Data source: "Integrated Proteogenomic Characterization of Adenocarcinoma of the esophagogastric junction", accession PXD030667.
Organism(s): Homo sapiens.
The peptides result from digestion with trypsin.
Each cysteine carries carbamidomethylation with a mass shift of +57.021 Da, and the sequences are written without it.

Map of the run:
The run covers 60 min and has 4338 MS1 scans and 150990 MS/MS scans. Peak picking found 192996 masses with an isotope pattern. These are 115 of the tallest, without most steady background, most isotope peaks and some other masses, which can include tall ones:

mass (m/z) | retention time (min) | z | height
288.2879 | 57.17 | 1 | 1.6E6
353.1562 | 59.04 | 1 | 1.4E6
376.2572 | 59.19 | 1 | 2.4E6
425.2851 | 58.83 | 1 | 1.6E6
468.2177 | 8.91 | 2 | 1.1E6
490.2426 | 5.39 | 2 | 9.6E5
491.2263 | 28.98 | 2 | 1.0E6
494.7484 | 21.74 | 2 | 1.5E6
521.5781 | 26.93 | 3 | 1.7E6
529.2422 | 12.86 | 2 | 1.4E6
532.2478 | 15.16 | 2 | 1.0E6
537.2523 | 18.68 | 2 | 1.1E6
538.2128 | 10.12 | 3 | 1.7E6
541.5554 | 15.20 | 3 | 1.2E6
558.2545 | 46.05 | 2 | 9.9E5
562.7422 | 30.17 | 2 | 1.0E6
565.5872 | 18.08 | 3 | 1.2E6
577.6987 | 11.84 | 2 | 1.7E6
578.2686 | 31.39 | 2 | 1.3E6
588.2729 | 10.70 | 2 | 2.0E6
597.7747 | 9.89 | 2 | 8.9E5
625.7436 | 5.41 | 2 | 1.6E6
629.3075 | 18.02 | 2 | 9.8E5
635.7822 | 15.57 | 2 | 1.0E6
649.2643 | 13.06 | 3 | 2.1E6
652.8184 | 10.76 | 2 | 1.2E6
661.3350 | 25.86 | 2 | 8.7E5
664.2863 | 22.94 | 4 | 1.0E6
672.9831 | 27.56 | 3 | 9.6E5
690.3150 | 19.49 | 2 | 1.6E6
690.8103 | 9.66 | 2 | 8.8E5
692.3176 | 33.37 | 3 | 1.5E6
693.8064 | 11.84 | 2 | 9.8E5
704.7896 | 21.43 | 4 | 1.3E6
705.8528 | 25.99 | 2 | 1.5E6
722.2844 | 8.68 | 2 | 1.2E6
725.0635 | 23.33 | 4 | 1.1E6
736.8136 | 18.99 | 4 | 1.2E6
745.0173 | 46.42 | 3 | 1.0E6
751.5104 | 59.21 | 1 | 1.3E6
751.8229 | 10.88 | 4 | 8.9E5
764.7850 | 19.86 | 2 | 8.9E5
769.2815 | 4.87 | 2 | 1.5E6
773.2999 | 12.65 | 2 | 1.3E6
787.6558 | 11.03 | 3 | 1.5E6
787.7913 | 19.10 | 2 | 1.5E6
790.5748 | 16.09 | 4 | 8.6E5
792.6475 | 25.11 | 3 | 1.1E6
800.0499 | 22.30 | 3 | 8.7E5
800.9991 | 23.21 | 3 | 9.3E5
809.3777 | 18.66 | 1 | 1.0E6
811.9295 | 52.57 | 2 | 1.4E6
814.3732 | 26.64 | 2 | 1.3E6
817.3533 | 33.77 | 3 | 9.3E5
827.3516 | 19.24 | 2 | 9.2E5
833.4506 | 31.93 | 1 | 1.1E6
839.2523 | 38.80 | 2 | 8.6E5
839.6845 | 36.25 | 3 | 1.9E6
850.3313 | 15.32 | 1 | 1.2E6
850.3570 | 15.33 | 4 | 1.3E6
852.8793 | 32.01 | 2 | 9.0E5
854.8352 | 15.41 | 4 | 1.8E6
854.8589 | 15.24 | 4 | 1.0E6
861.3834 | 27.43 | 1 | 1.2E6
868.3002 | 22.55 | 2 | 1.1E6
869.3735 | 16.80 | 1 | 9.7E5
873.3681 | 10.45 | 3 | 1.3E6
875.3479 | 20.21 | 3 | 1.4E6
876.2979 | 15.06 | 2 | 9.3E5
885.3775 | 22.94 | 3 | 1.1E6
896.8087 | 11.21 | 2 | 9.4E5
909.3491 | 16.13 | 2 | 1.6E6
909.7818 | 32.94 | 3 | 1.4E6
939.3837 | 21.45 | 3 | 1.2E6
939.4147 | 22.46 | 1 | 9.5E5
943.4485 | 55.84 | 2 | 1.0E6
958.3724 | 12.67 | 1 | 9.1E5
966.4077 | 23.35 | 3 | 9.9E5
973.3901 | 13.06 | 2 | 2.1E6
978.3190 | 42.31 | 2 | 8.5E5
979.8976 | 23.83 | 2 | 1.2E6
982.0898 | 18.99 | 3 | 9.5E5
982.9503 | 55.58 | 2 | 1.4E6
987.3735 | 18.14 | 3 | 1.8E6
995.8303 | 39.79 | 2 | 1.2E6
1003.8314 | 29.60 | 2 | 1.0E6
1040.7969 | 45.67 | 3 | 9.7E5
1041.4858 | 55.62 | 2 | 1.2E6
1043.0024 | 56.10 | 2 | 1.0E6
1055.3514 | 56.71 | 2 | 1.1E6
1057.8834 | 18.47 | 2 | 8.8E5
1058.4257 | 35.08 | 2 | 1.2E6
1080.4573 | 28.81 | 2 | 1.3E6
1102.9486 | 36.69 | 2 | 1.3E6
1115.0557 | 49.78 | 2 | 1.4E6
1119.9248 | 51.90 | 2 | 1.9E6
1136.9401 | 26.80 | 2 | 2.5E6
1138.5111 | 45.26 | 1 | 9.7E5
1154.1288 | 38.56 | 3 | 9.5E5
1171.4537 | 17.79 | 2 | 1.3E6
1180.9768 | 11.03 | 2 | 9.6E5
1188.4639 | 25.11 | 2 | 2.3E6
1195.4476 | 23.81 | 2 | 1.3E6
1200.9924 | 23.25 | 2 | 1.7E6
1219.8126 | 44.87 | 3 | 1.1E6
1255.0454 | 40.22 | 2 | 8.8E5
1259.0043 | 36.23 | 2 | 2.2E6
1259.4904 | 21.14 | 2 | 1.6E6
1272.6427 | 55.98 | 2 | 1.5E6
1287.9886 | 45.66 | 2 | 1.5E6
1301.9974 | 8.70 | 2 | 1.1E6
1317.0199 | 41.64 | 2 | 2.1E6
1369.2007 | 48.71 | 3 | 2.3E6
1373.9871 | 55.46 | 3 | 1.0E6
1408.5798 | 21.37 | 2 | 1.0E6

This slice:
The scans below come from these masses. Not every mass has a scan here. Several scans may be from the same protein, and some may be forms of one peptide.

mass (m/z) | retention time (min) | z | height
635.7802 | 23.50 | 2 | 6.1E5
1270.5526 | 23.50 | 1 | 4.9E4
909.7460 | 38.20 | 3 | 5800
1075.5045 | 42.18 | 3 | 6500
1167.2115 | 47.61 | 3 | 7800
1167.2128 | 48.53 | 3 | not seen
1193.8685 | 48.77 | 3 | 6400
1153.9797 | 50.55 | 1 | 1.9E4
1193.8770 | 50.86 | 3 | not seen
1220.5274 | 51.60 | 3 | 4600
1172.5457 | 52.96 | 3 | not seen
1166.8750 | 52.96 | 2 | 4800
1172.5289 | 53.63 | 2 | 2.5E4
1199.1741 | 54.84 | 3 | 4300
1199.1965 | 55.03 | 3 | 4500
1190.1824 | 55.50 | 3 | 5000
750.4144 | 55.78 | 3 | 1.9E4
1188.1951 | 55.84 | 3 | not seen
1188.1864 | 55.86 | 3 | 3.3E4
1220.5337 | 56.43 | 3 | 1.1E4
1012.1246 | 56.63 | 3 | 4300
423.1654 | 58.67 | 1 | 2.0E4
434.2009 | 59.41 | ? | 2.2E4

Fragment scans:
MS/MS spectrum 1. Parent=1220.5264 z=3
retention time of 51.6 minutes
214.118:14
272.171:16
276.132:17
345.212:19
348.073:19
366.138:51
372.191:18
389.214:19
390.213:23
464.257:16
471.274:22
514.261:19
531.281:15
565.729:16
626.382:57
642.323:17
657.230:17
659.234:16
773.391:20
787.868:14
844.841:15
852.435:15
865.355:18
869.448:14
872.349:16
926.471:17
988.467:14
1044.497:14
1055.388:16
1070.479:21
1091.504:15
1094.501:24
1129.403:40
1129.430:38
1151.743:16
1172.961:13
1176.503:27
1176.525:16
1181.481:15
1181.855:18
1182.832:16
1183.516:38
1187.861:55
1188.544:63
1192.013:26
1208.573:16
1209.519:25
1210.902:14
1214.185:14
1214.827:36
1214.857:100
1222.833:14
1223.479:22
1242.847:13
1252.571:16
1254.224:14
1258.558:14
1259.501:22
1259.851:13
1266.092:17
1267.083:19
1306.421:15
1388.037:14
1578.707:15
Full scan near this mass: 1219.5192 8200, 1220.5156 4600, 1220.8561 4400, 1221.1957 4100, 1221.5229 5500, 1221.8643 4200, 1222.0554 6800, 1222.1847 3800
Peptide: QFIAAQNLGPASGHGTPASS(+79.97)PSSSSLPS(+79.97)PMS(+79.97)PTPR (unlikely, 15%) or QFIAAQNLGPASGHGTPASSPSSSS(+79.97)LPS(+79.97)PMS(+79.97)PTPR (unlikely, 10%) or QFIAAQNLGPASGHGTPASSPSS(+79.97)SSLPS(+79.97)PMS(+79.97)PTPR (unlikely, 10%) or QFIAAQNLGPASGHGTPASSPSSS(+79.97)SLPS(+79.97)PMS(+79.97)PTPR (unlikely, 5%) or another sequence or form (possible, 60%)
The fragments leave the site open.
Peak assignments under the best match:
* 1214.857 = precursor-NH3+++
* 1187.861 = precursor-H3PO4+++
* 1129.403 = y9+
* 1209.519 = b25++
* 1070.479 = b22-NH3++
* 773.391 = b7+
* 514.261 = b5-NH3+
* 389.214 = b3+
* 865.355 = y7+
* 372.191 = b3-NH3+
* 1266.092 = b26++
* 276.132 = b2+
* 642.323 = b6-NH3+
* 926.471 = b9-NH3+
* 1055.388 = y19++
* 272.171 = y2+
* 531.281 = b5+
* 869.448 = b8-NH3+

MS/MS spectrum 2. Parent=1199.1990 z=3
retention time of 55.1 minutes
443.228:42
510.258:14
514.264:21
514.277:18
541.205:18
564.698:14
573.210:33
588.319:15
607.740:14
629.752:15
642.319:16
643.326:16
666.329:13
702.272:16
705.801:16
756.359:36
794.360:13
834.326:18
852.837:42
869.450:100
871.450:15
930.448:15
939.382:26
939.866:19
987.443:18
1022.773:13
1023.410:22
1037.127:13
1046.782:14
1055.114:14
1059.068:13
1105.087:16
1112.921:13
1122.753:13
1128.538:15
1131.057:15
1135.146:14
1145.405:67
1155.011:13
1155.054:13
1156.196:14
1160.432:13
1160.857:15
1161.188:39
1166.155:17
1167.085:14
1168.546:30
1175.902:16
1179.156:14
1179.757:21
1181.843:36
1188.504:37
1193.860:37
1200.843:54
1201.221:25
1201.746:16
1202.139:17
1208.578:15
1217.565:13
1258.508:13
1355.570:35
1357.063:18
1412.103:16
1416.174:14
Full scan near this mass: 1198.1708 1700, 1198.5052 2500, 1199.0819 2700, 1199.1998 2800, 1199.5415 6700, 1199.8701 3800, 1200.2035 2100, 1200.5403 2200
Peptide: QFIAAQNLGPASGHGTPASSPSSSSLPS(+79.97)PM(+15.99)S(+79.97)PTPR (unlikely, 35%) or QFIAAQNLGPASGHGTPASSPSSSSLPSPM(+15.99)S(+79.97)PT(+79.97)PR (unlikely, 15%) or QFIAAQNLGPASGHGTPASSPSSSSLPS(+79.97)PM(+15.99)SPT(+79.97)PR (unlikely, 10%) or another sequence or form (possible, 40%)
The fragments leave the site open.
Peak assignments under the best match:
* 869.450 = b8-NH3+
* 1145.405 = y9+
* 443.228 = b4-NH3+
* 756.359 = b7-NH3+
* 1355.570 = y27++
* 573.210 = y9++
* 939.382 = y17++
* 1023.410 = y19++
* 514.264 = b5-NH3+
* 1412.103 = y28++
* 642.319 = b6-NH3+
* 629.752 = y10++
* 564.698 = y9-NH3++
* 1217.565 = b26-NH3++
* 1258.508 = y10+

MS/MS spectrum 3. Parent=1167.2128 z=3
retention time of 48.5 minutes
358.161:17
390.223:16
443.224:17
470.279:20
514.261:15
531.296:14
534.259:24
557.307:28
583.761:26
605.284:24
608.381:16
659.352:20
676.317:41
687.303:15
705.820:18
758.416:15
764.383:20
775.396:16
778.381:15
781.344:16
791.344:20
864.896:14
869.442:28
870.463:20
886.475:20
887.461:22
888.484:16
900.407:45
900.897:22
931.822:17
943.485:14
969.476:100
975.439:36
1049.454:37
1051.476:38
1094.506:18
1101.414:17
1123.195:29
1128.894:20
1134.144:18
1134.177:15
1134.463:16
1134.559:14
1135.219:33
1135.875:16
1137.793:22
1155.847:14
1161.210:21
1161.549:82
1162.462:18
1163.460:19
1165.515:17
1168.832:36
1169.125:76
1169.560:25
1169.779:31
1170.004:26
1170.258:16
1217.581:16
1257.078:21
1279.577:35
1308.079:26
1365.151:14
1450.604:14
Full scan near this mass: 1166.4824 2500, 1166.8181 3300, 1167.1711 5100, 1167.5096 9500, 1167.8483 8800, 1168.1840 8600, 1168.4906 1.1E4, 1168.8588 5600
Peptide: QFIAAQNLGPASGHGTPASSPSSSSLPS(+79.97)PMSPTPR (possible, 40%) or QFIAAQNLGPASGHGTPASS(+79.97)PSSSSLPSPMSPTPR (unlikely, 15%) or QFIAAQNLGPASGHGTPASSPSSSS(+79.97)LPSPMSPTPR (unlikely, 10%) or QFIAAQNLGPASGHGTPASSPSSS(+79.97)SLPSPMSPTPR (unlikely, 5%) or another sequence or form (unlikely, 30%)
The fragments leave the site open.
Peak assignments under the best match:
* 1161.549 = precursor-NH3+++
* 1049.454 = y9+
* 975.439 = y19++
* 869.442 = b8-NH3+
* 557.307 = y5+
* 1169.560 = b25++
* 1161.210 = precursor-H2O+++
* 470.279 = y4+
* 886.475 = b8+
* 659.352 = b6+
* 443.224 = b4-NH3+
* 1217.581 = b26-NH3++
* 514.261 = b5-NH3+
* 531.296 = b5+
* 1134.559 = precursor-H3PO4+++

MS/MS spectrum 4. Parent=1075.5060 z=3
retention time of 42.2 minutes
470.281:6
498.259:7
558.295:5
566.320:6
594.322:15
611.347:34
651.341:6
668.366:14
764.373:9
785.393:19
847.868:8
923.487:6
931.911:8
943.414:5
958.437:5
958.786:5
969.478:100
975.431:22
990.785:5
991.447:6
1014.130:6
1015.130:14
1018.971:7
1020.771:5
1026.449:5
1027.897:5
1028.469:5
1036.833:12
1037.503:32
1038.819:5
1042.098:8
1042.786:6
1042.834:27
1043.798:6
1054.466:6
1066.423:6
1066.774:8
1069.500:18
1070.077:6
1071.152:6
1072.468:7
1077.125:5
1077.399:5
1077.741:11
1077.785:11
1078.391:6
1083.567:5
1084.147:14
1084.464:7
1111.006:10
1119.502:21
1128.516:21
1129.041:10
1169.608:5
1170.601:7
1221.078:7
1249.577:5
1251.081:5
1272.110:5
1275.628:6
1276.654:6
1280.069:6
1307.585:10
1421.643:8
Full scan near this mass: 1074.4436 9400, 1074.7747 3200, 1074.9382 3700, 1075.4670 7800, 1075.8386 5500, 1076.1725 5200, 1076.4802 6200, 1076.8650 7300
Peptide: IAAQNLGPASGHGTPASS(+79.97)PSSSSLPSPMSPTPR (likely, 65%) or IAAQNLGPASGHGTPAS(+79.97)SPSSSSLPSPMSPTPR (unlikely, 10%) or IAAQNLGPASGHGTPASSPSSS(+79.97)SLPSPMSPTPR (unlikely, 5%) or another sequence or form (unlikely, 20%)
The fragments leave the site open.
Peak assignments under the best match:
* 969.478 = y9+
* 611.347 = b6+
* 1042.834 = precursor-H3PO4+++
* 975.431 = y19++
* 1128.516 = b24++
* 1119.502 = b24-H2O++
* 785.393 = y7+
* 1069.500 = precursor-H2O+++
* 594.322 = b6-NH3+
* 668.366 = b7+
* 1307.585 = y27++
* 764.373 = y15++
* 847.868 = y16++
* 498.259 = b5+
* 1170.601 = y11+ isotope
* 923.487 = b10+
* 1275.628 = b14+
* 1054.466 = y21++
* 651.341 = b7-NH3+
* 470.281 = y4+
* 1014.130 = y31+++
* 1028.469 = b22++
* 1169.608 = y11+

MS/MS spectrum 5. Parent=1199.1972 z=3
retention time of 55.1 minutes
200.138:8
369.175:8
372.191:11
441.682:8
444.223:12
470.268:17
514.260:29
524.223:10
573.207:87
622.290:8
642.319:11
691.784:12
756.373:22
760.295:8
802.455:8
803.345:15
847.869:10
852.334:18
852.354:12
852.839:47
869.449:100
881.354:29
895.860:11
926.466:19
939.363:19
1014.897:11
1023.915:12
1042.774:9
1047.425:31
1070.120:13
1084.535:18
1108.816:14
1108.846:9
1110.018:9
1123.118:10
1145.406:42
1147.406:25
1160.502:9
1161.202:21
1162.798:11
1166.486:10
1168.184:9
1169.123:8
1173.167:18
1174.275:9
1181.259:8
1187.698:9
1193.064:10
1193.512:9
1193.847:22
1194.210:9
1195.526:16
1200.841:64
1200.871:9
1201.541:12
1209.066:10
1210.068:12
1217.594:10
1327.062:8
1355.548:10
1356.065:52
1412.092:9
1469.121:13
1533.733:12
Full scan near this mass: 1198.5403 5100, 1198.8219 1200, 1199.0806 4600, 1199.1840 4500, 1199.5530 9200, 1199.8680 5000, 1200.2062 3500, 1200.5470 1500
Peptide: QFIAAQNLGPASGHGTPASSPSSSSLPS(+79.97)PM(+15.99)S(+79.97)PTPR (probable, 90%)
Peak assignments:
* 869.449 = b8-NH3+
* 573.207 = y9++
* 1145.406 = y9+
* 1047.425 = y9-H3PO4+
* 881.354 = y7+
* 514.260 = b5-NH3+
* 756.373 = b7-NH3+
* 1193.847 = precursor-NH3+++ isotope
* 939.363 = y17++
* 926.466 = b9-NH3+
* 852.334 = y15++
* 470.268 = y4+
* 803.345 = y15-H3PO4++
* 1469.121 = y29++
* 1533.733 = b16-NH3+
* 642.319 = b6-NH3+
* 1014.897 = y19-NH3++
* 372.191 = b3-NH3+
* 895.860 = y16++
* 524.223 = y9-H3PO4++
* 1355.548 = y27++
* 1217.594 = b26-NH3++
* 1412.092 = y28++
* 1193.512 = precursor-NH3+++
* 1160.502 = y10-H3PO4+
* 760.295 = y13++
* 1327.062 = y26++

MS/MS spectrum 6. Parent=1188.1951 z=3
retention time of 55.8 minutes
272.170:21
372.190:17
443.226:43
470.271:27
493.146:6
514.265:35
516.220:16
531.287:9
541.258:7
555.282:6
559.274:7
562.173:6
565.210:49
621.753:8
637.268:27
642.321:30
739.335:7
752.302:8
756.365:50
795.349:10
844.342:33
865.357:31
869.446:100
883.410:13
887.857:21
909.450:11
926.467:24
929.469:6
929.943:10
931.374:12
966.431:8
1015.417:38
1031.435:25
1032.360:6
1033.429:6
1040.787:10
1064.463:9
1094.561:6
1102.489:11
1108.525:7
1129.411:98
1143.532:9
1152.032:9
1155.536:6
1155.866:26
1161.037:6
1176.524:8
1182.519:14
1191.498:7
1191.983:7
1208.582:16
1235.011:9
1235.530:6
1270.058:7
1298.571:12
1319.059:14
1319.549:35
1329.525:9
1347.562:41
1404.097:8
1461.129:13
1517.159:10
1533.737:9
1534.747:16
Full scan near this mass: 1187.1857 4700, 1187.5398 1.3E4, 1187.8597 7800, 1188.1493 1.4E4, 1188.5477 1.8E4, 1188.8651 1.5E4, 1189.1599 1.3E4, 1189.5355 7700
Peptide: (-17.03)-QFIAAQNLGPASGHGTPASSPSSSSLPS(+79.97)PMS(+79.97)PTPR (confident, 99%)
Peak assignments:
* 869.446 = b8+
* 1129.411 = y9+
* 756.365 = b7+
* 565.210 = y9++
* 443.226 = b4+
* 1347.562 = y27++
* 1015.417 = y19++
* 514.265 = b5+
* 844.342 = y15++
* 865.357 = y7+
* 642.321 = b6+
* 637.268 = y5+
* 470.271 = y4+
* 1031.435 = y9-H3PO4+
* 926.467 = b9+
* 887.857 = y16++
* 272.170 = y2+
* 372.190 = b3+
* 1208.582 = b26-H2O++
* 516.220 = y9-H3PO4++
* 1534.747 = b16+ isotope
* 1182.519 = precursor-NH3+++
* 1319.059 = y26++
* 1461.129 = y29++
* 1298.571 = y27-H3PO4++
* 931.374 = y17++
* 909.450 = b9-NH3+
* 795.349 = y15-H3PO4++
* 929.943 = b20-NH3++
* 1533.737 = b16+
* 1152.032 = b25-H2O++
* 1064.463 = y32+++
* 1235.011 = y24++
* 1329.525 = y11+
* 966.431 = y19-H3PO4++
* 752.302 = y13++
* 1404.097 = y28++
* 621.753 = y10++
* 1191.498 = y23++
* 1108.525 = b24-H2O++
* 559.274 = int(PSSSSL)
* 1270.058 = y26-H3PO4++
* 739.335 = b7-NH3+
* 1155.536 = precursor-H3PO4+++
* 1094.561 = b11+
* 1032.360 = y8+
* 1161.037 = b25++
* 493.146 = int(PS(+79.97)PM)

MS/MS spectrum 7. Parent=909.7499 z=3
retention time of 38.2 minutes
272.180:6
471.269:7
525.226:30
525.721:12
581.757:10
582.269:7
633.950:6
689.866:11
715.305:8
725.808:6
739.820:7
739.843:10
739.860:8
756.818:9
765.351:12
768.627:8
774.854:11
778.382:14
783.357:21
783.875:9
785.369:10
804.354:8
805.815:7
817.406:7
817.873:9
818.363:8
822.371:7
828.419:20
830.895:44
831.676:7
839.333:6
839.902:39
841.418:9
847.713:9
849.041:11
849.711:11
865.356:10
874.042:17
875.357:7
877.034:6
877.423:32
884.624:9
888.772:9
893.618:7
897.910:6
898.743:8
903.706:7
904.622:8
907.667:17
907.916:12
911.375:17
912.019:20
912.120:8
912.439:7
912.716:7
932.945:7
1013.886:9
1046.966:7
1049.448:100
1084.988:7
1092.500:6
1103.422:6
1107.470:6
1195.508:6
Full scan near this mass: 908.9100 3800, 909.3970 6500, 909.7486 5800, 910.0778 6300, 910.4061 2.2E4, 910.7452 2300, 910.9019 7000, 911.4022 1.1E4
Peptide: LGPASGHGTPASSPSSSSLPSPMS(+79.97)PTPR (possible, 45%) or LGPASGHGTPASSPSSSSLPSPMSPT(+79.97)PR (unlikely, 15%) or another sequence or form (possible, 40%)
The fragments leave the site open.
Peak assignments under the best match:
* 1049.448 = y9+
* 830.895 = b19-H2O++
* 839.902 = b19++
* 525.226 = y9++
* 783.357 = b18++
* 778.382 = b9+
* 865.356 = y7+
* 739.843 = b17++
* 804.354 = y15++

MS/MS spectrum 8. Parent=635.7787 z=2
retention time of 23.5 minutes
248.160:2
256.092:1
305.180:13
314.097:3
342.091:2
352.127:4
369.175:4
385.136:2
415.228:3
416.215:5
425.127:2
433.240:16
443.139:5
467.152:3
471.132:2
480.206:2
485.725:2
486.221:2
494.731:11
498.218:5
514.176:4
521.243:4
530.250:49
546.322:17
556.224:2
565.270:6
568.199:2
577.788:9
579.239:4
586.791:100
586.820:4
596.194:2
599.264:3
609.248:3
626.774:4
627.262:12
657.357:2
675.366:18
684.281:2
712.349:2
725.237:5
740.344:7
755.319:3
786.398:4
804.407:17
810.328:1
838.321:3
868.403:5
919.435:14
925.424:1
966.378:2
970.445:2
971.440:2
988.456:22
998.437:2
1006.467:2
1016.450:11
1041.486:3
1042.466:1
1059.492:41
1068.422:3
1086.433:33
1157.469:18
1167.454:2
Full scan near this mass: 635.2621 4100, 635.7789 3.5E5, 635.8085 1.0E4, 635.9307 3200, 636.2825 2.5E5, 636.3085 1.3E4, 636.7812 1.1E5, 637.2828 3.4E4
Peptide: IAS(+79.97)DEEIQGTK (confident, 99%)
Peak assignments:
* 586.791 = precursor-H3PO4++
* 530.250 = y10-H3PO4++
* 1059.492 = y10-H3PO4+
* 1086.433 = y9+
* 988.456 = y9-H3PO4+
* 675.366 = y6+
* 1157.469 = y10+
* 804.407 = y7+
* 546.322 = y5+
* 433.240 = y4+
* 919.435 = y8+
* 305.180 = y3+
* 627.262 = precursor-NH3++
* 494.731 = y9-H3PO4++
* 740.344 = b7-H3PO4+
* 416.215 = y4-NH3+
* 498.218 = b5-H3PO4+
* 725.237 = b6+
* 868.403 = b8-H3PO4+
* 352.127 = b3+
* 369.175 = b4-H3PO4+
* 579.239 = y10++
* 786.398 = y7-H2O+
* 626.774 = precursor-H2O++
* 415.228 = y4-H2O+
* 838.321 = b7+
* 467.152 = b4+
* 1068.422 = y9-H2O+
* 596.194 = b5+
* 657.357 = y6-H2O+
* 966.378 = b8+
* 248.160 = y2+
* 568.199 = a5+
* 810.328 = a7+
* 925.424 = b9-H3PO4+

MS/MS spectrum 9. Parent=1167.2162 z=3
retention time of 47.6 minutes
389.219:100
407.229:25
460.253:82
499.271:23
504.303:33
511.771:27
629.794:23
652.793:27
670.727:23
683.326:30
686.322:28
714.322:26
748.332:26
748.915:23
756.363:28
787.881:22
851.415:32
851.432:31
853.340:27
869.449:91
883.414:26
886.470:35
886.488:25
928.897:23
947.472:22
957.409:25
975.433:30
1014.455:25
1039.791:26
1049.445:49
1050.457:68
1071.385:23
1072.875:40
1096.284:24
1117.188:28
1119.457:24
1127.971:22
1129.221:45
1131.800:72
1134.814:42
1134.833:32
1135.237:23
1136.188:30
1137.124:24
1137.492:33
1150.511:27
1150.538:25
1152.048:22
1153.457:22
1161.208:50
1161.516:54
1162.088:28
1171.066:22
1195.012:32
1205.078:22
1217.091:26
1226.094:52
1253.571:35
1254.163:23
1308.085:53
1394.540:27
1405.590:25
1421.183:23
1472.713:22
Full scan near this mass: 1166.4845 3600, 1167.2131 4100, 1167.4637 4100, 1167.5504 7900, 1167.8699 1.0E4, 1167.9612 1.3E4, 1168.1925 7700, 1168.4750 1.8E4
Peptide: QFIAAQNLGPASGHGTPASSPSSSSLPSPMS(+79.97)PTPR (possible, 45%) or QFIAAQNLGPASGHGTPASSPSSSSLPS(+79.97)PMSPTPR (unlikely, 5%) or another sequence or form (possible, 50%)
The fragments leave the site open.
Peak assignments under the best match:
* 389.219 = b3+
* 869.449 = b8-NH3+
* 460.253 = b4+
* 1226.094 = b26++
* 1161.208 = precursor-H2O+++
* 1049.445 = y9+
* 886.470 = b8+
* 851.415 = b18-NH3++
* 1195.012 = y24++
* 975.433 = y19++
* 756.363 = b7-NH3+
* 1217.091 = b26-H2O++

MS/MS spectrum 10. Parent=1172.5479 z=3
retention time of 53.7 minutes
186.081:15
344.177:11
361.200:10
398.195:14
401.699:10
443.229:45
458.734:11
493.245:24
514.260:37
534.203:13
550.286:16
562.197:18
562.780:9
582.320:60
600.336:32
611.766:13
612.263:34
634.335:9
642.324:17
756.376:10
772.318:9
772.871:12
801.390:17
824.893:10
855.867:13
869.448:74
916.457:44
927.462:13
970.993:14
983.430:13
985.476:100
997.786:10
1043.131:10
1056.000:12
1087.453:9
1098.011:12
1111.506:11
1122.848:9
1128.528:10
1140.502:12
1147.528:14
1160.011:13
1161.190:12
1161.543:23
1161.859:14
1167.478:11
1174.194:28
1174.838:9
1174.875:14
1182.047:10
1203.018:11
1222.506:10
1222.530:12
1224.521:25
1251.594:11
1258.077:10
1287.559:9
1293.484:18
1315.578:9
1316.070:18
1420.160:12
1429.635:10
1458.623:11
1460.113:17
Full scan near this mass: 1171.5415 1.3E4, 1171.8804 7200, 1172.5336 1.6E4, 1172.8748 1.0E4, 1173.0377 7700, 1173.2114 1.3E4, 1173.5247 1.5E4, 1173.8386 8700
Peptide: QFIAAQNLGPASGHGTPASSPSSSS(+79.97)LPSPM(+15.99)SPTPR (unlikely, 15%) or QFIAAQNLGPASGHGTPASSPSSS(+79.97)SLPSPM(+15.99)SPTPR (unlikely, 15%) or QFIAAQNLGPASGHGTPASS(+79.97)PSSSSLPSPM(+15.99)SPTPR (unlikely, 10%) or QFIAAQNLGPASGHGTPASSPSS(+79.97)SSLPSPM(+15.99)SPTPR (unlikely, 10%) or another sequence or form (possible, 50%)
The fragments leave the site open.
Peak assignments under the best match:
* 985.476 = y9+
* 869.448 = b8-NH3+
* 443.229 = b4-NH3+
* 514.260 = b5-NH3+
* 493.245 = y9++
* 1316.070 = y27++ isotope
* 801.390 = y7+
* 642.324 = b6-NH3+
* 855.867 = y16++
* 983.430 = y19++
* 1203.018 = y24++
* 756.376 = b7-NH3+
* 1315.578 = y27++

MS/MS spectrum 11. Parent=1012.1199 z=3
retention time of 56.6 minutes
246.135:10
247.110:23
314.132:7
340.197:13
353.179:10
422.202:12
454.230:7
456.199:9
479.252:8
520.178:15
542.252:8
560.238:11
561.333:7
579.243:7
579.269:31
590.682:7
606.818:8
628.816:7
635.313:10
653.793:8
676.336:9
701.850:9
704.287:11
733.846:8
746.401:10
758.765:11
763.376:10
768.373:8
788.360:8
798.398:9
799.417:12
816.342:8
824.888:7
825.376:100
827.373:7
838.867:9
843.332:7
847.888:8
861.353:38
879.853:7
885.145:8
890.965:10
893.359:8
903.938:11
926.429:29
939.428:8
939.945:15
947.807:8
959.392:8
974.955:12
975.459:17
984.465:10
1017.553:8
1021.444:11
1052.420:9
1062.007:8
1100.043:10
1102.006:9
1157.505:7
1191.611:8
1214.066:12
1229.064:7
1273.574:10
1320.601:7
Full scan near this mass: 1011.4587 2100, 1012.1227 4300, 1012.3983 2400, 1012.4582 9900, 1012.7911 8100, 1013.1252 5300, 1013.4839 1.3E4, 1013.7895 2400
Peptide: SAPPS(+79.97)PPFPPPPAFPELAACTPPASPEPM (probable, 90%)
Peak assignments:
* 825.376 = y8+
* 861.353 = b8+
* 926.429 = y9+
* 247.110 = y2+
* 520.178 = b5+
* 422.202 = b5-H3PO4+
* 560.238 = y5+
* 763.376 = b8-H3PO4+
* 353.179 = b4+
* 314.132 = int(SPE)
* 843.332 = b8-H2O+
* 1157.505 = y11+
* 1320.601 = b13+

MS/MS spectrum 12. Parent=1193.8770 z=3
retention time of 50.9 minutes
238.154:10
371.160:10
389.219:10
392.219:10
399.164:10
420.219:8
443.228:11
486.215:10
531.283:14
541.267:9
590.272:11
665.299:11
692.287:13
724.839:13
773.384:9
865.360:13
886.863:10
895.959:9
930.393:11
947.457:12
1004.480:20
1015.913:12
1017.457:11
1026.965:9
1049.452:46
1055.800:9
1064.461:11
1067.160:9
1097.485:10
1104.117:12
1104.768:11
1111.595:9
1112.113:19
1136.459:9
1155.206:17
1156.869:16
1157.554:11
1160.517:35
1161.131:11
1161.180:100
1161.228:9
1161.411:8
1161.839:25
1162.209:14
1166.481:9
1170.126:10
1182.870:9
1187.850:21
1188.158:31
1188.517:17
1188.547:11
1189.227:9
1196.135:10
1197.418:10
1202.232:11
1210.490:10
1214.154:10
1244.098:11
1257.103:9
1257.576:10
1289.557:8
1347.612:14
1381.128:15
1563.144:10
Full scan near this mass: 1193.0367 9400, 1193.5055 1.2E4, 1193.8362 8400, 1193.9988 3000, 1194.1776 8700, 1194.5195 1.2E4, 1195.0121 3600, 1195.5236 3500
Peptide: QFIAAQNLGPASGHGTPASS(+79.97)PSSSSLPSPMS(+79.97)PTPR (unlikely, 10%) or QFIAAQNLGPASGHGTPASSPSSS(+79.97)SLPSPMS(+79.97)PTPR (unlikely, 5%) or QFIAAQNLGPASGHGTPASSPSS(+79.97)SSLPSPMS(+79.97)PTPR (unlikely, 5%) or QFIAAQNLGPASGHGTPASSPS(+79.97)SSSLPSPMS(+79.97)PTPR (unlikely, 5%) or another sequence or form (likely, 75%)
The fragments leave the site open.
Peak assignments under the best match:
* 1049.452 = y9+
* 1187.850 = precursor-H2O+++
* 531.283 = b5+
* 865.360 = y7+
* 1064.461 = y32+++
* 443.228 = b4-NH3+
* 389.219 = b3+
* 1257.576 = b26-NH3++
* 1111.595 = b11+
* 773.384 = b7+
* 1161.228 = precursor-H3PO4+++
* 1026.965 = b21-NH3++

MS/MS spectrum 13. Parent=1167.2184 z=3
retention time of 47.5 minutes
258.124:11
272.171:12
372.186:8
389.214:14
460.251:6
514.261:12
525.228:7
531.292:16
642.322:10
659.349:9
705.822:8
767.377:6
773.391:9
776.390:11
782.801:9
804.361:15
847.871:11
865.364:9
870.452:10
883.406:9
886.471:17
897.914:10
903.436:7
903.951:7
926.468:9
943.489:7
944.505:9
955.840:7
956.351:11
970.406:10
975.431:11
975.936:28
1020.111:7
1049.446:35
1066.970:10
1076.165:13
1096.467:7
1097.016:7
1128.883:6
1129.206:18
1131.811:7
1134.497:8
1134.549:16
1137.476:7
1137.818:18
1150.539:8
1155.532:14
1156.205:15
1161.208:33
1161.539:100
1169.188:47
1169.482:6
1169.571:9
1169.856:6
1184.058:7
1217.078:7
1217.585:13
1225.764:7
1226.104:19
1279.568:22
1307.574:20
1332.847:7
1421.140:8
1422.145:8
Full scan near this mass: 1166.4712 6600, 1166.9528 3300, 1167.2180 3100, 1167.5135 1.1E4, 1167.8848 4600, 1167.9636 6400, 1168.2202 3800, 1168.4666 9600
Against scan 5, this peptide measures about 95.94 Da lighter. Shifted by that mass, divided by the ion's charge: that scan's y9+ to 1049.446, y9++ to 525.228, y15++ to 804.361, y27++ to 1307.574, y29++ to 1421.140.
Peptide: QFIAAQNLGPASGHGTPASSPSSSSLPSPMS(+79.97)PTPR (possible, 55%) or QFIAAQNLGPASGHGTPASSPSSSSLPSPMSPT(+79.97)PR (unlikely, 30%)
The fragments leave the site open.
Peak assignments under the best match:
* 1161.539 = precursor-NH3+++
* 1049.446 = y9+
* 1161.208 = precursor-H2O+++
* 1307.574 = y27++
* 1226.104 = b26++
* 886.471 = b8+
* 531.292 = b5+
* 1134.549 = precursor-H3PO4+++
* 804.361 = y15++
* 389.214 = b3+
* 1217.585 = b26-NH3++
* 272.171 = y2+
* 514.261 = b5-NH3+
* 258.124 = b2-H2O+
* 975.431 = y19++
* 847.871 = y16++
* 642.322 = b6-NH3+
* 1169.571 = b25++
* 865.364 = y7+
* 926.468 = b9-NH3+
* 659.349 = b6+
* 773.391 = b7+
* 372.186 = b3-NH3+
* 1421.140 = y29++
* 903.436 = b19++
* 943.489 = b9+
* 1217.078 = b26-H2O++
* 525.228 = y9++
* 767.377 = y7-H3PO4+
* 460.251 = b4+

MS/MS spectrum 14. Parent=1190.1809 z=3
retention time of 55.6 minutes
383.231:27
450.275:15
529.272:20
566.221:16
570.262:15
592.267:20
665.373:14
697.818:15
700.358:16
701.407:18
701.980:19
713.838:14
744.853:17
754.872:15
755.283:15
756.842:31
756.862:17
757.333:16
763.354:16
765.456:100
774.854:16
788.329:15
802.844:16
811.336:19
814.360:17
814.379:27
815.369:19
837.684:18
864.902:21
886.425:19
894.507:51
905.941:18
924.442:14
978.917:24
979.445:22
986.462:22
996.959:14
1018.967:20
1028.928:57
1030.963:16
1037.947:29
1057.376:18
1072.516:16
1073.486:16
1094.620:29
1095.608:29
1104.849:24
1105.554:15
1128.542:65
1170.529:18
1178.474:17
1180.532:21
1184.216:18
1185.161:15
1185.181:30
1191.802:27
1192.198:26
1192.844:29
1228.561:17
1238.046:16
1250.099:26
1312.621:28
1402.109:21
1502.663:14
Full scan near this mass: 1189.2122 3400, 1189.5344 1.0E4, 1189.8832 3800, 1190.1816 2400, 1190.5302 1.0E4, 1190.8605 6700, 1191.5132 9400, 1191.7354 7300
Peptide: LERS(+79.97)PVDESGDEVQYGDVPVENGMAPFFEM(+15.99)K selected as M+1 (unlikely, 35%) or LERS(+79.97)PVDESGDEVQYGDVPVEN(+0.98)GMAPFFEM(+15.99)K (unlikely, 15%) or LERSPVDES(+79.97)GDEVQYGDVPVENGMAPFFEM(+15.99)K selected as M+1 (unlikely, 5%) or another sequence or form (possible, 45%)
Peak assignments under the best match:
* 756.842 = y13++
* 1037.947 = y18++
* 814.379 = y6+
* 979.445 = b18-H3PO4++
* 811.336 = b14++
* 1238.046 = y22++
* 1073.486 = y9+
* 570.262 = y4+

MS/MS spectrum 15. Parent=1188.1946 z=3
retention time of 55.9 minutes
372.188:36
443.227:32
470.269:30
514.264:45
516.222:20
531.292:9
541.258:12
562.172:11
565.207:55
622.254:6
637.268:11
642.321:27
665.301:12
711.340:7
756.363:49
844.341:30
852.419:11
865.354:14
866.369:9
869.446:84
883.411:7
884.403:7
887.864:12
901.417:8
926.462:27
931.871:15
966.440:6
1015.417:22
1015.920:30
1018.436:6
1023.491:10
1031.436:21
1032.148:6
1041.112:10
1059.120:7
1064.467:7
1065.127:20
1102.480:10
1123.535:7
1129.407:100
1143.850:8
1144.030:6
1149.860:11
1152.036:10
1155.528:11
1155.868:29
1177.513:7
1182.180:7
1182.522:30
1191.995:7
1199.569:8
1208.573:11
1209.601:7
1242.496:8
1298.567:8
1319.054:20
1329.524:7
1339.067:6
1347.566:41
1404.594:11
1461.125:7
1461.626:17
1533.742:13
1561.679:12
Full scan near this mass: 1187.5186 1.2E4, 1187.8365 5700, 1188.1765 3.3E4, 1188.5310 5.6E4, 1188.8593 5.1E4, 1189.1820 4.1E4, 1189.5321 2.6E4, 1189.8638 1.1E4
The same precursor as scan 6 and at about the same time. The peaks in common include that scan's y11+, y15++, y16++, y19++, y26++, y27++, y29++ and y32+++.
Peptide: (-17.03)-QFIAAQNLGPASGHGTPASSPSSSSLPS(+79.97)PMS(+79.97)PTPR (probable, 90%)
Peak assignments:
* 1129.407 = y9+
* 869.446 = b8+
* 565.207 = y9++
* 756.363 = b7+
* 514.264 = b5+
* 1347.566 = y27++
* 372.188 = b3+
* 443.227 = b4+
* 470.269 = y4+
* 844.341 = y15++
* 1015.920 = y19++ isotope
* 1182.522 = precursor-NH3+++
* 1155.868 = precursor-H3PO4+++ isotope
* 926.462 = b9+
* 642.321 = b6+
* 1015.417 = y19++
* 1031.436 = y9-H3PO4+
* 516.222 = y9-H3PO4++
* 1319.054 = y26++
* 1461.626 = y29++ isotope
* 865.354 = y7+
* 1533.742 = b16+
* 887.864 = y16++
* 1155.528 = precursor-H3PO4+++
* 852.419 = b8-NH3+
* 1208.573 = b26-H2O++
* 637.268 = y5+
* 1152.036 = b25-H2O++
* 1298.567 = y27-H3PO4++
* 1242.496 = y10+
* 1064.467 = y32+++
* 1329.524 = y11+
* 1182.180 = precursor-H2O+++
* 1461.125 = y29++
* 966.440 = y19-H3PO4++

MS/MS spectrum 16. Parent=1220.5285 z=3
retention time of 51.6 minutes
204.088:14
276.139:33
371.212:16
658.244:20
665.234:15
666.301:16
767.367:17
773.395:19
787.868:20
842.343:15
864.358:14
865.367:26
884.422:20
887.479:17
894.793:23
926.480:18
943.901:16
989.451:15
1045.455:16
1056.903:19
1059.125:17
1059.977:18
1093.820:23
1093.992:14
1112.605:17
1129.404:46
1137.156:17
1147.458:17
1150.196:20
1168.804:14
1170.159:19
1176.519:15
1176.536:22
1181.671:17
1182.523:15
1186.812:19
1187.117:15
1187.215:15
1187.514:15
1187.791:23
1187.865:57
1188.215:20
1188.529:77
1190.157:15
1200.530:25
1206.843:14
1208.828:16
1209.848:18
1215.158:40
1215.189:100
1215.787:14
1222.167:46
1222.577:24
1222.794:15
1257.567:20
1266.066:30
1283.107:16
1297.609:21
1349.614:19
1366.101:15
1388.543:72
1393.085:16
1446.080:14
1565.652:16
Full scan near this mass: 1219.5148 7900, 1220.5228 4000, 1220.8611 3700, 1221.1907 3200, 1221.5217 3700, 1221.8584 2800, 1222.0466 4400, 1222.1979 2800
Peptide: no peptide assigned

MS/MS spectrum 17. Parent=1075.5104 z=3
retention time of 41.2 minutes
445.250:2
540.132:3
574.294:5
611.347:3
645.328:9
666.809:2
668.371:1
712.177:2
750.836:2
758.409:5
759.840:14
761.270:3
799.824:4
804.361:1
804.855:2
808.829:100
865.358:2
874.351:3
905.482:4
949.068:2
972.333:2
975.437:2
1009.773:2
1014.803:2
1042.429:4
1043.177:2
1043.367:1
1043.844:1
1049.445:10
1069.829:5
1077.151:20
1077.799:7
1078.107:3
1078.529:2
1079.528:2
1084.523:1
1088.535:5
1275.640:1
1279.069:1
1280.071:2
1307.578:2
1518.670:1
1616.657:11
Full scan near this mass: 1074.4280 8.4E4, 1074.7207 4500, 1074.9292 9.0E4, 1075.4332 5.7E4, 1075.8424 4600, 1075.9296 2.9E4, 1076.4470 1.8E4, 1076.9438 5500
Peptide: IAAQNLGPASGHGTPASSPSSSSLPSPMS(+79.97)PTPR (possible, 45%) or IAAQNLGPASGHGTPASSPSSSSLPSPMSPT(+79.97)PR (unlikely, 15%) or another sequence or form (possible, 40%)
The fragments leave the site open.
Peak assignments under the best match:
* 1049.445 = y9+
* 1088.535 = b24++
* 1069.829 = precursor-NH3+++
* 905.482 = b10-H2O+
* 611.347 = b6+
* 975.437 = y19++
* 1079.528 = b24-H2O++
* 804.855 = y15++ isotope
* 1307.578 = y27++
* 865.358 = y7+
* 668.371 = b7+
* 1279.069 = y26++
* 1275.640 = b14+
* 804.361 = y15++

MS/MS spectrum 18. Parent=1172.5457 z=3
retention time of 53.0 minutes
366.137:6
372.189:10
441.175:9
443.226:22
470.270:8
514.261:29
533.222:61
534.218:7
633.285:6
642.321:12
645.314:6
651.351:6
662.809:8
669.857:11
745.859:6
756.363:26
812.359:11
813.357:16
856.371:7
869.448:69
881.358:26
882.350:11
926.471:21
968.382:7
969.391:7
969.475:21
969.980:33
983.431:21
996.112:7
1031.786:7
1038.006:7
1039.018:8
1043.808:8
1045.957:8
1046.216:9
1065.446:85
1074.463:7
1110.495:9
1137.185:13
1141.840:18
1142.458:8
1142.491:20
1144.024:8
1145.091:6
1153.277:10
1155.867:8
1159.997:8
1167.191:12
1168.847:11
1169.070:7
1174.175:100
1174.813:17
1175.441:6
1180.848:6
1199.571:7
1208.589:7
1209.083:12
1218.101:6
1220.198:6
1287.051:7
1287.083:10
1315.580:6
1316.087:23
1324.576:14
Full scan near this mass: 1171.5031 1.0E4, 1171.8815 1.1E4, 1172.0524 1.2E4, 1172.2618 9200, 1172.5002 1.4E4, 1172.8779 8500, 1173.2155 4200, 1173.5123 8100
Relative to scan 5, this peptide measures about 79.95 Da lighter. Recurring here: that scan's y4+ and y7+. Moved by the same mass, divided by the ion's charge: scan 5's y9+ to 1065.446, y9++ to 533.222, y15++ to 812.359, y26++ to 1287.083, y27++ to 1315.580.
Peptide: QFIAAQNLGPASGHGTPASSPSSSSLPSPM(+15.99)S(+79.97)PTPR (probable, 85%) or another sequence or form (unlikely, 15%)
Peak assignments:
* 1065.446 = y9+
* 869.448 = b8-NH3+
* 533.222 = y9++
* 514.261 = b5-NH3+
* 881.358 = y7+
* 756.363 = b7-NH3+
* 443.226 = b4-NH3+
* 983.431 = y19++
* 926.471 = b9-NH3+
* 642.321 = b6-NH3+
* 812.359 = y15++
* 372.189 = b3-NH3+
* 1287.083 = y26++
* 441.175 = y7++
* 1039.018 = b22++
* 470.270 = y4+
* 969.391 = y8+ isotope
* 968.382 = y8+
* 633.285 = y11++
* 1315.580 = y27++

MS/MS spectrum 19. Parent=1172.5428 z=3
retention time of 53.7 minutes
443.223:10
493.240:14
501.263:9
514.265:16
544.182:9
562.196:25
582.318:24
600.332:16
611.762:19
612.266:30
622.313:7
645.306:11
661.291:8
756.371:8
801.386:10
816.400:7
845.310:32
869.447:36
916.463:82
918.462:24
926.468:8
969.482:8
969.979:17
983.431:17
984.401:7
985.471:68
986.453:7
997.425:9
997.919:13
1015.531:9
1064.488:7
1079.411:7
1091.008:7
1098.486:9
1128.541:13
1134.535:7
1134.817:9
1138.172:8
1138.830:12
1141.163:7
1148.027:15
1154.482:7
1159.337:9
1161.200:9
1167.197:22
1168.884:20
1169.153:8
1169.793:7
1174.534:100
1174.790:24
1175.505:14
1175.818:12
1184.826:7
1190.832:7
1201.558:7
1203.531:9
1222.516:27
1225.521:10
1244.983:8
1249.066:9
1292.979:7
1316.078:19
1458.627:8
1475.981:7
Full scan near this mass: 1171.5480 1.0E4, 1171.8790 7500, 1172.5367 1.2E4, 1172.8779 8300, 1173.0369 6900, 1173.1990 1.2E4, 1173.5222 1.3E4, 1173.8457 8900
Peptide: QFIAAQNLGPASGHGTPASSPSSS(+79.97)SLPSPM(+15.99)SPTPR (unlikely, 15%) or QFIAAQNLGPASGHGTPASSPSSSS(+79.97)LPSPM(+15.99)SPTPR (unlikely, 15%) or QFIAAQNLGPASGHGTPASS(+79.97)PSSSSLPSPM(+15.99)SPTPR (unlikely, 10%) or QFIAAQNLGPASGHGTPASSPSS(+79.97)SSLPSPM(+15.99)SPTPR (unlikely, 10%) or another sequence or form (possible, 50%)
The fragments leave the site open.
Peak assignments under the best match:
* 985.471 = y9+
* 869.447 = b8-NH3+
* 983.431 = y19++
* 514.265 = b5-NH3+
* 493.240 = y9++
* 801.386 = y7+
* 443.223 = b4-NH3+
* 756.371 = b7-NH3+
* 926.468 = b9-NH3+

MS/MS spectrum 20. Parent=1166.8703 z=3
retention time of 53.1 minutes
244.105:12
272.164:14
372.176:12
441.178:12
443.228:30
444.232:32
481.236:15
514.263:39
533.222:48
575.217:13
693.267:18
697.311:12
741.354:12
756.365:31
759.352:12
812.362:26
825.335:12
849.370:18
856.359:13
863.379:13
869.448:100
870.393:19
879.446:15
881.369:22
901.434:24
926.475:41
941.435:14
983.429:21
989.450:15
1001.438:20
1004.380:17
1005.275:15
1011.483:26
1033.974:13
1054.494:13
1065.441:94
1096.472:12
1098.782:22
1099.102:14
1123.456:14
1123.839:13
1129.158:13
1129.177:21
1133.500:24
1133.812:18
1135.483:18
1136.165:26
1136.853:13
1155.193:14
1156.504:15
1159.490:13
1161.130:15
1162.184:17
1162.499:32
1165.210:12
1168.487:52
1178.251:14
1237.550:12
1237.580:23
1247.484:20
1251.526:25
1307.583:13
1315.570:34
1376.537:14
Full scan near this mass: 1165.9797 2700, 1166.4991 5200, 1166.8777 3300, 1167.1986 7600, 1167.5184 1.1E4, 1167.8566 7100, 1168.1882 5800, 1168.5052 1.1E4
Compared with scan 18, this peptide measures about 17.03 Da lighter. Shared peaks include that scan's y7+, y7++, y9+, y9++, y15++, y19++ and y27++.
Peptide: (-17.03)-QFIAAQNLGPASGHGTPASSPSSSSLPSPM(+15.99)S(+79.97)PTPR (likely, 75%) or (-17.03)-QFIAAQNLGPASGHGTPASSPSSSSLPSPM(+15.99)SPT(+79.97)PR (unlikely, 10%) or (-17.03)-QFIAAQNLGPASGHGTPASSPSSSSLPS(+79.97)PM(+15.99)SPTPR (unlikely, 5%)
The fragments leave the site open.
Peak assignments under the best match:
* 869.448 = b8+
* 1065.441 = y9+
* 533.222 = y9++
* 926.475 = b9+
* 514.263 = b5+
* 1315.570 = y27++
* 756.365 = b7+
* 443.228 = b4+
* 812.362 = y15++
* 881.369 = y7+
* 983.429 = y19++
* 1001.438 = y9-CH4SO+
* 1159.490 = y23++
* 1033.974 = y20++
* 441.178 = y7++

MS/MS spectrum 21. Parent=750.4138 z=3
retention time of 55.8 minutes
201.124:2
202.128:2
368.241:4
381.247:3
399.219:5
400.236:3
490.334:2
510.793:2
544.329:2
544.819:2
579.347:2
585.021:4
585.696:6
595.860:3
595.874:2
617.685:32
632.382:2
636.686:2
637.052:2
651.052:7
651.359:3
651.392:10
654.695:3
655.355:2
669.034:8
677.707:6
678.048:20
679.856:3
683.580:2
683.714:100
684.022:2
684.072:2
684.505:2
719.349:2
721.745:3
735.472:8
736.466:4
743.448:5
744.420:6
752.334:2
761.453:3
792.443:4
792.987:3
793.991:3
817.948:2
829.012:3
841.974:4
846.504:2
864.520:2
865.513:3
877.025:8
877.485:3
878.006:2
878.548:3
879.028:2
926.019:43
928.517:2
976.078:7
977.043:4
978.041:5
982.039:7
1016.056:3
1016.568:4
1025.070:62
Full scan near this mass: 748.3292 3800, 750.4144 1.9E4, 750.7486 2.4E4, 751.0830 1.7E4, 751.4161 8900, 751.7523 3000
Peptide: SLPTPAVLLS(+79.97)PTKEPPPLLAK (probable, 90%)
Peak assignments:
* 683.714 = y19+++
* 1025.070 = y19++
* 926.019 = y17++
* 877.025 = y17-H3PO4++
* 735.472 = y7+
* 976.078 = y19-H3PO4++
* 744.420 = precursor-H2O+++
* 743.448 = y14-H3PO4++
* 399.219 = b4+
* 792.443 = y14++
* 1016.568 = b19++
* 841.974 = y15++
* 368.241 = y7++
* 595.860 = y11++
* 761.453 = b8-H2O+
* 792.987 = y15-H3PO4++
* 1016.056 = y19-H2O++
* 877.485 = y16++
* 381.247 = int(PAVL)
* 579.347 = int(PTPAVL)
* 846.504 = y8-H2O+
* 201.124 = b2+
* 864.520 = y8+

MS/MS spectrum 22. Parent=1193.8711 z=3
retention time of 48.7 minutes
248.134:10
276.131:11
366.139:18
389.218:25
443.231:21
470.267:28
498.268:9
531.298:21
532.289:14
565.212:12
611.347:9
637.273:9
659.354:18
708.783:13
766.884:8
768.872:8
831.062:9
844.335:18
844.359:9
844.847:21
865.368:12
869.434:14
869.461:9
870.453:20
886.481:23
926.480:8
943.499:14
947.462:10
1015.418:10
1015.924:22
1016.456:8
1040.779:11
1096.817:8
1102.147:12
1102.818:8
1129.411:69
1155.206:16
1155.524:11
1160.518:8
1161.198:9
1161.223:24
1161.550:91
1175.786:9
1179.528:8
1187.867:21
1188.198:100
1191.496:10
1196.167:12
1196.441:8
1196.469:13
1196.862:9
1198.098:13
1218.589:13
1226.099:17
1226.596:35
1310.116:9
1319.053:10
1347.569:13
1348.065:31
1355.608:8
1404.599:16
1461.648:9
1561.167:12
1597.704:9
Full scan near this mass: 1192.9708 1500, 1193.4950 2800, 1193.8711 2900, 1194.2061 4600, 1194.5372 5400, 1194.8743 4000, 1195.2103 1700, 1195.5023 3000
Compared with scan 5, the neutral mass is about 15.98 Da lighter. Recurring here: scan 5's y4+. Moved by the same mass, divided by the ion's charge: scan 5's y7+ to 865.368, y9+ to 1129.411, y9++ to 565.212, y15++ to 844.335, y26++ to 1319.053.
Peptide: QFIAAQNLGPASGHGTPASSPSSSSLPS(+79.97)PMS(+79.97)PTPR (probable, 90%)
Peak assignments:
* 1188.198 = precursor-NH3+++
* 1161.550 = precursor-H3PO4+++ isotope
* 1129.411 = y9+
* 1226.596 = b26++ isotope
* 1348.065 = y27++ isotope
* 470.267 = y4+
* 389.218 = b3+
* 1161.223 = precursor-H3PO4+++
* 886.481 = b8+
* 1015.924 = y19++ isotope
* 443.231 = b4-NH3+
* 531.298 = b5+
* 1187.867 = precursor-H2O+++
* 659.354 = b6+
* 844.335 = y15++
* 1226.099 = b26++
* 943.499 = b9+
* 1347.569 = y27++
* 708.783 = y12++
* 865.368 = y7+
* 565.212 = y9++
* 276.131 = b2+
* 1191.496 = y23++
* 1319.053 = y26++
* 1015.418 = y19++
* 637.273 = y5+
* 869.461 = b8-NH3+
* 766.884 = b16-H2O++
* 926.480 = b9-NH3+

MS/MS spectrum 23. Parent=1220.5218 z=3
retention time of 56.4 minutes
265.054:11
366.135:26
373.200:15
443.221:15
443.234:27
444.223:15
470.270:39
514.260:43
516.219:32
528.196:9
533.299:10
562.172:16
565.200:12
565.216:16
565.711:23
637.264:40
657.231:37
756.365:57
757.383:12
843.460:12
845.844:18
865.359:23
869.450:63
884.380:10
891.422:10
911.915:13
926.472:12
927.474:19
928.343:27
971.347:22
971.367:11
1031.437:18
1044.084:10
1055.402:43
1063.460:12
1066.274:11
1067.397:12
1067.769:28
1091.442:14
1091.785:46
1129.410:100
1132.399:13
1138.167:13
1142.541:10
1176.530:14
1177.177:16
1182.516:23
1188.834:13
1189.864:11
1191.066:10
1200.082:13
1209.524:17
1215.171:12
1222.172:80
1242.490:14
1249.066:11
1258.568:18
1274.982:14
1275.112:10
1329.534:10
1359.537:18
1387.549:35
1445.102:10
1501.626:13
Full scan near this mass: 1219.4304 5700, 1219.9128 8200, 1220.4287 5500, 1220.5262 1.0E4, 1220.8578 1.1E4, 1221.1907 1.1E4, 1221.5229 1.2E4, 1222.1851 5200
Peptide: QFIAAQNLGPASGHGTPASS(+79.97)PSSSSLPS(+79.97)PMS(+79.97)PTPR (unlikely, 35%) or QFIAAQNLGPASGHGTPASSPS(+79.97)SSSLPS(+79.97)PMS(+79.97)PTPR (unlikely, 15%) or QFIAAQNLGPASGHGTPASSPSS(+79.97)SSLPS(+79.97)PMS(+79.97)PTPR (unlikely, 15%) or QFIAAQNLGPASGHGTPASSPSSS(+79.97)SLPS(+79.97)PMS(+79.97)PTPR (unlikely, 10%) or another sequence or form (unlikely, 25%)
The fragments leave the site open.
Peak assignments under the best match:
* 1129.410 = y9+
* 869.450 = b8-NH3+
* 756.365 = b7-NH3+
* 514.260 = b5-NH3+
* 1055.402 = y19++
* 637.264 = y5+
* 470.270 = y4+
* 1387.549 = y27++
* 516.219 = y9-H3PO4++
* 443.234 = b4-NH3+
* 865.359 = y7+
* 1031.437 = y9-H3PO4+
* 1209.524 = b25++
* 565.216 = y9++
* 1274.982 = y24++
* 1242.490 = y10+
* 926.472 = b9-NH3+
* 971.367 = y17++
* 1329.534 = y11+

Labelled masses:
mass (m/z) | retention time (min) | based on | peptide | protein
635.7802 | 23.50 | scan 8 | IAS(+79.97)DEEIQGTK | PALLD
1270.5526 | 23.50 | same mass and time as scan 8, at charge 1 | IAS(+79.97)DEEIQGTK | PALLD
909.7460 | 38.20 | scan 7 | LGPASGHGTPASSPSSSSLPSPMS(+79.97)PTPR (only a guess) | PALLD, if the peptide is right
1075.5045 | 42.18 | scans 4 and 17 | IAAQNLGPASGHGTPASS(+79.97)PSSSSLPSPMSPTPR (uncertain) | PALLD, if the peptide is right
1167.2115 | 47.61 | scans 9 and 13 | QFIAAQNLGPASGHGTPASSPSSSSLPSPMS(+79.97)PTPR (site uncertain) | PALLD
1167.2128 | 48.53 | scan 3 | QFIAAQNLGPASGHGTPASSPSSSSLPS(+79.97)PMSPTPR (only a guess) | PALLD, if the peptide is right
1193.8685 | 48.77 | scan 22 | QFIAAQNLGPASGHGTPASSPSSSSLPS(+79.97)PMS(+79.97)PTPR | PALLD
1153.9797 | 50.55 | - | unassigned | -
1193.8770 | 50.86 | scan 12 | QFIAAQNLGPASGHGTPASS(+79.97)PSSSSLPSPMS(+79.97)PTPR (only a guess) | PALLD, if the peptide is right
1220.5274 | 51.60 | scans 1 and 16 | QFIAAQNLGPASGHGTPASS(+79.97)PSSSSLPS(+79.97)PMS(+79.97)PTPR (only a guess) | PALLD, if the peptide is right
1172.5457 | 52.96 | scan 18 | QFIAAQNLGPASGHGTPASSPSSSSLPSPM(+15.99)S(+79.97)PTPR | PALLD
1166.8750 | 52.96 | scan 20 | (-17.03)-QFIAAQNLGPASGHGTPASSPSSSSLPSPM(+15.99)S(+79.97)PTPR (site uncertain) | PALLD
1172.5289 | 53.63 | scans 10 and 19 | QFIAAQNLGPASGHGTPASSPSSSS(+79.97)LPSPM(+15.99)SPTPR (only a guess) | PALLD, if the peptide is right
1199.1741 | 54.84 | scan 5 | QFIAAQNLGPASGHGTPASSPSSSSLPS(+79.97)PM(+15.99)S(+79.97)PTPR | PALLD
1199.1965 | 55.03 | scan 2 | QFIAAQNLGPASGHGTPASSPSSSSLPS(+79.97)PM(+15.99)S(+79.97)PTPR (only a guess) | PALLD, if the peptide is right
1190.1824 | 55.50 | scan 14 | LERS(+79.97)PVDESGDEVQYGDVPVENGMAPFFEM(+15.99)K selected as M+1 (only a guess) | PALLD, if the peptide is right
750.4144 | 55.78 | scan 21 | SLPTPAVLLS(+79.97)PTKEPPPLLAK | PALLD
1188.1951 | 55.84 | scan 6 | (-17.03)-QFIAAQNLGPASGHGTPASSPSSSSLPS(+79.97)PMS(+79.97)PTPR | PALLD
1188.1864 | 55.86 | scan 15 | (-17.03)-QFIAAQNLGPASGHGTPASSPSSSSLPS(+79.97)PMS(+79.97)PTPR | PALLD
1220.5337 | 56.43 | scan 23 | QFIAAQNLGPASGHGTPASS(+79.97)PSSSSLPS(+79.97)PMS(+79.97)PTPR (only a guess) | PALLD, if the peptide is right
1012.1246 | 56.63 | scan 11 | SAPPS(+79.97)PPFPPPPAFPELAACTPPASPEPM | PALLD
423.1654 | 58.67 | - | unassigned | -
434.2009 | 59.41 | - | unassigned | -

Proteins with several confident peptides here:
- Scans 5, 6, 8, 11, 13, 15, 18, 20, 21 and 22: 4 peptides of Palladin (PALLD, Q8WX93). These scans cover residues 632-652, 684-712, 736-770 and 891-901 of its 1383 residues. Scans 1, 2, 3, 4, 7, 9, 10, 12, 14, 17, 19 and 23 may belong here too.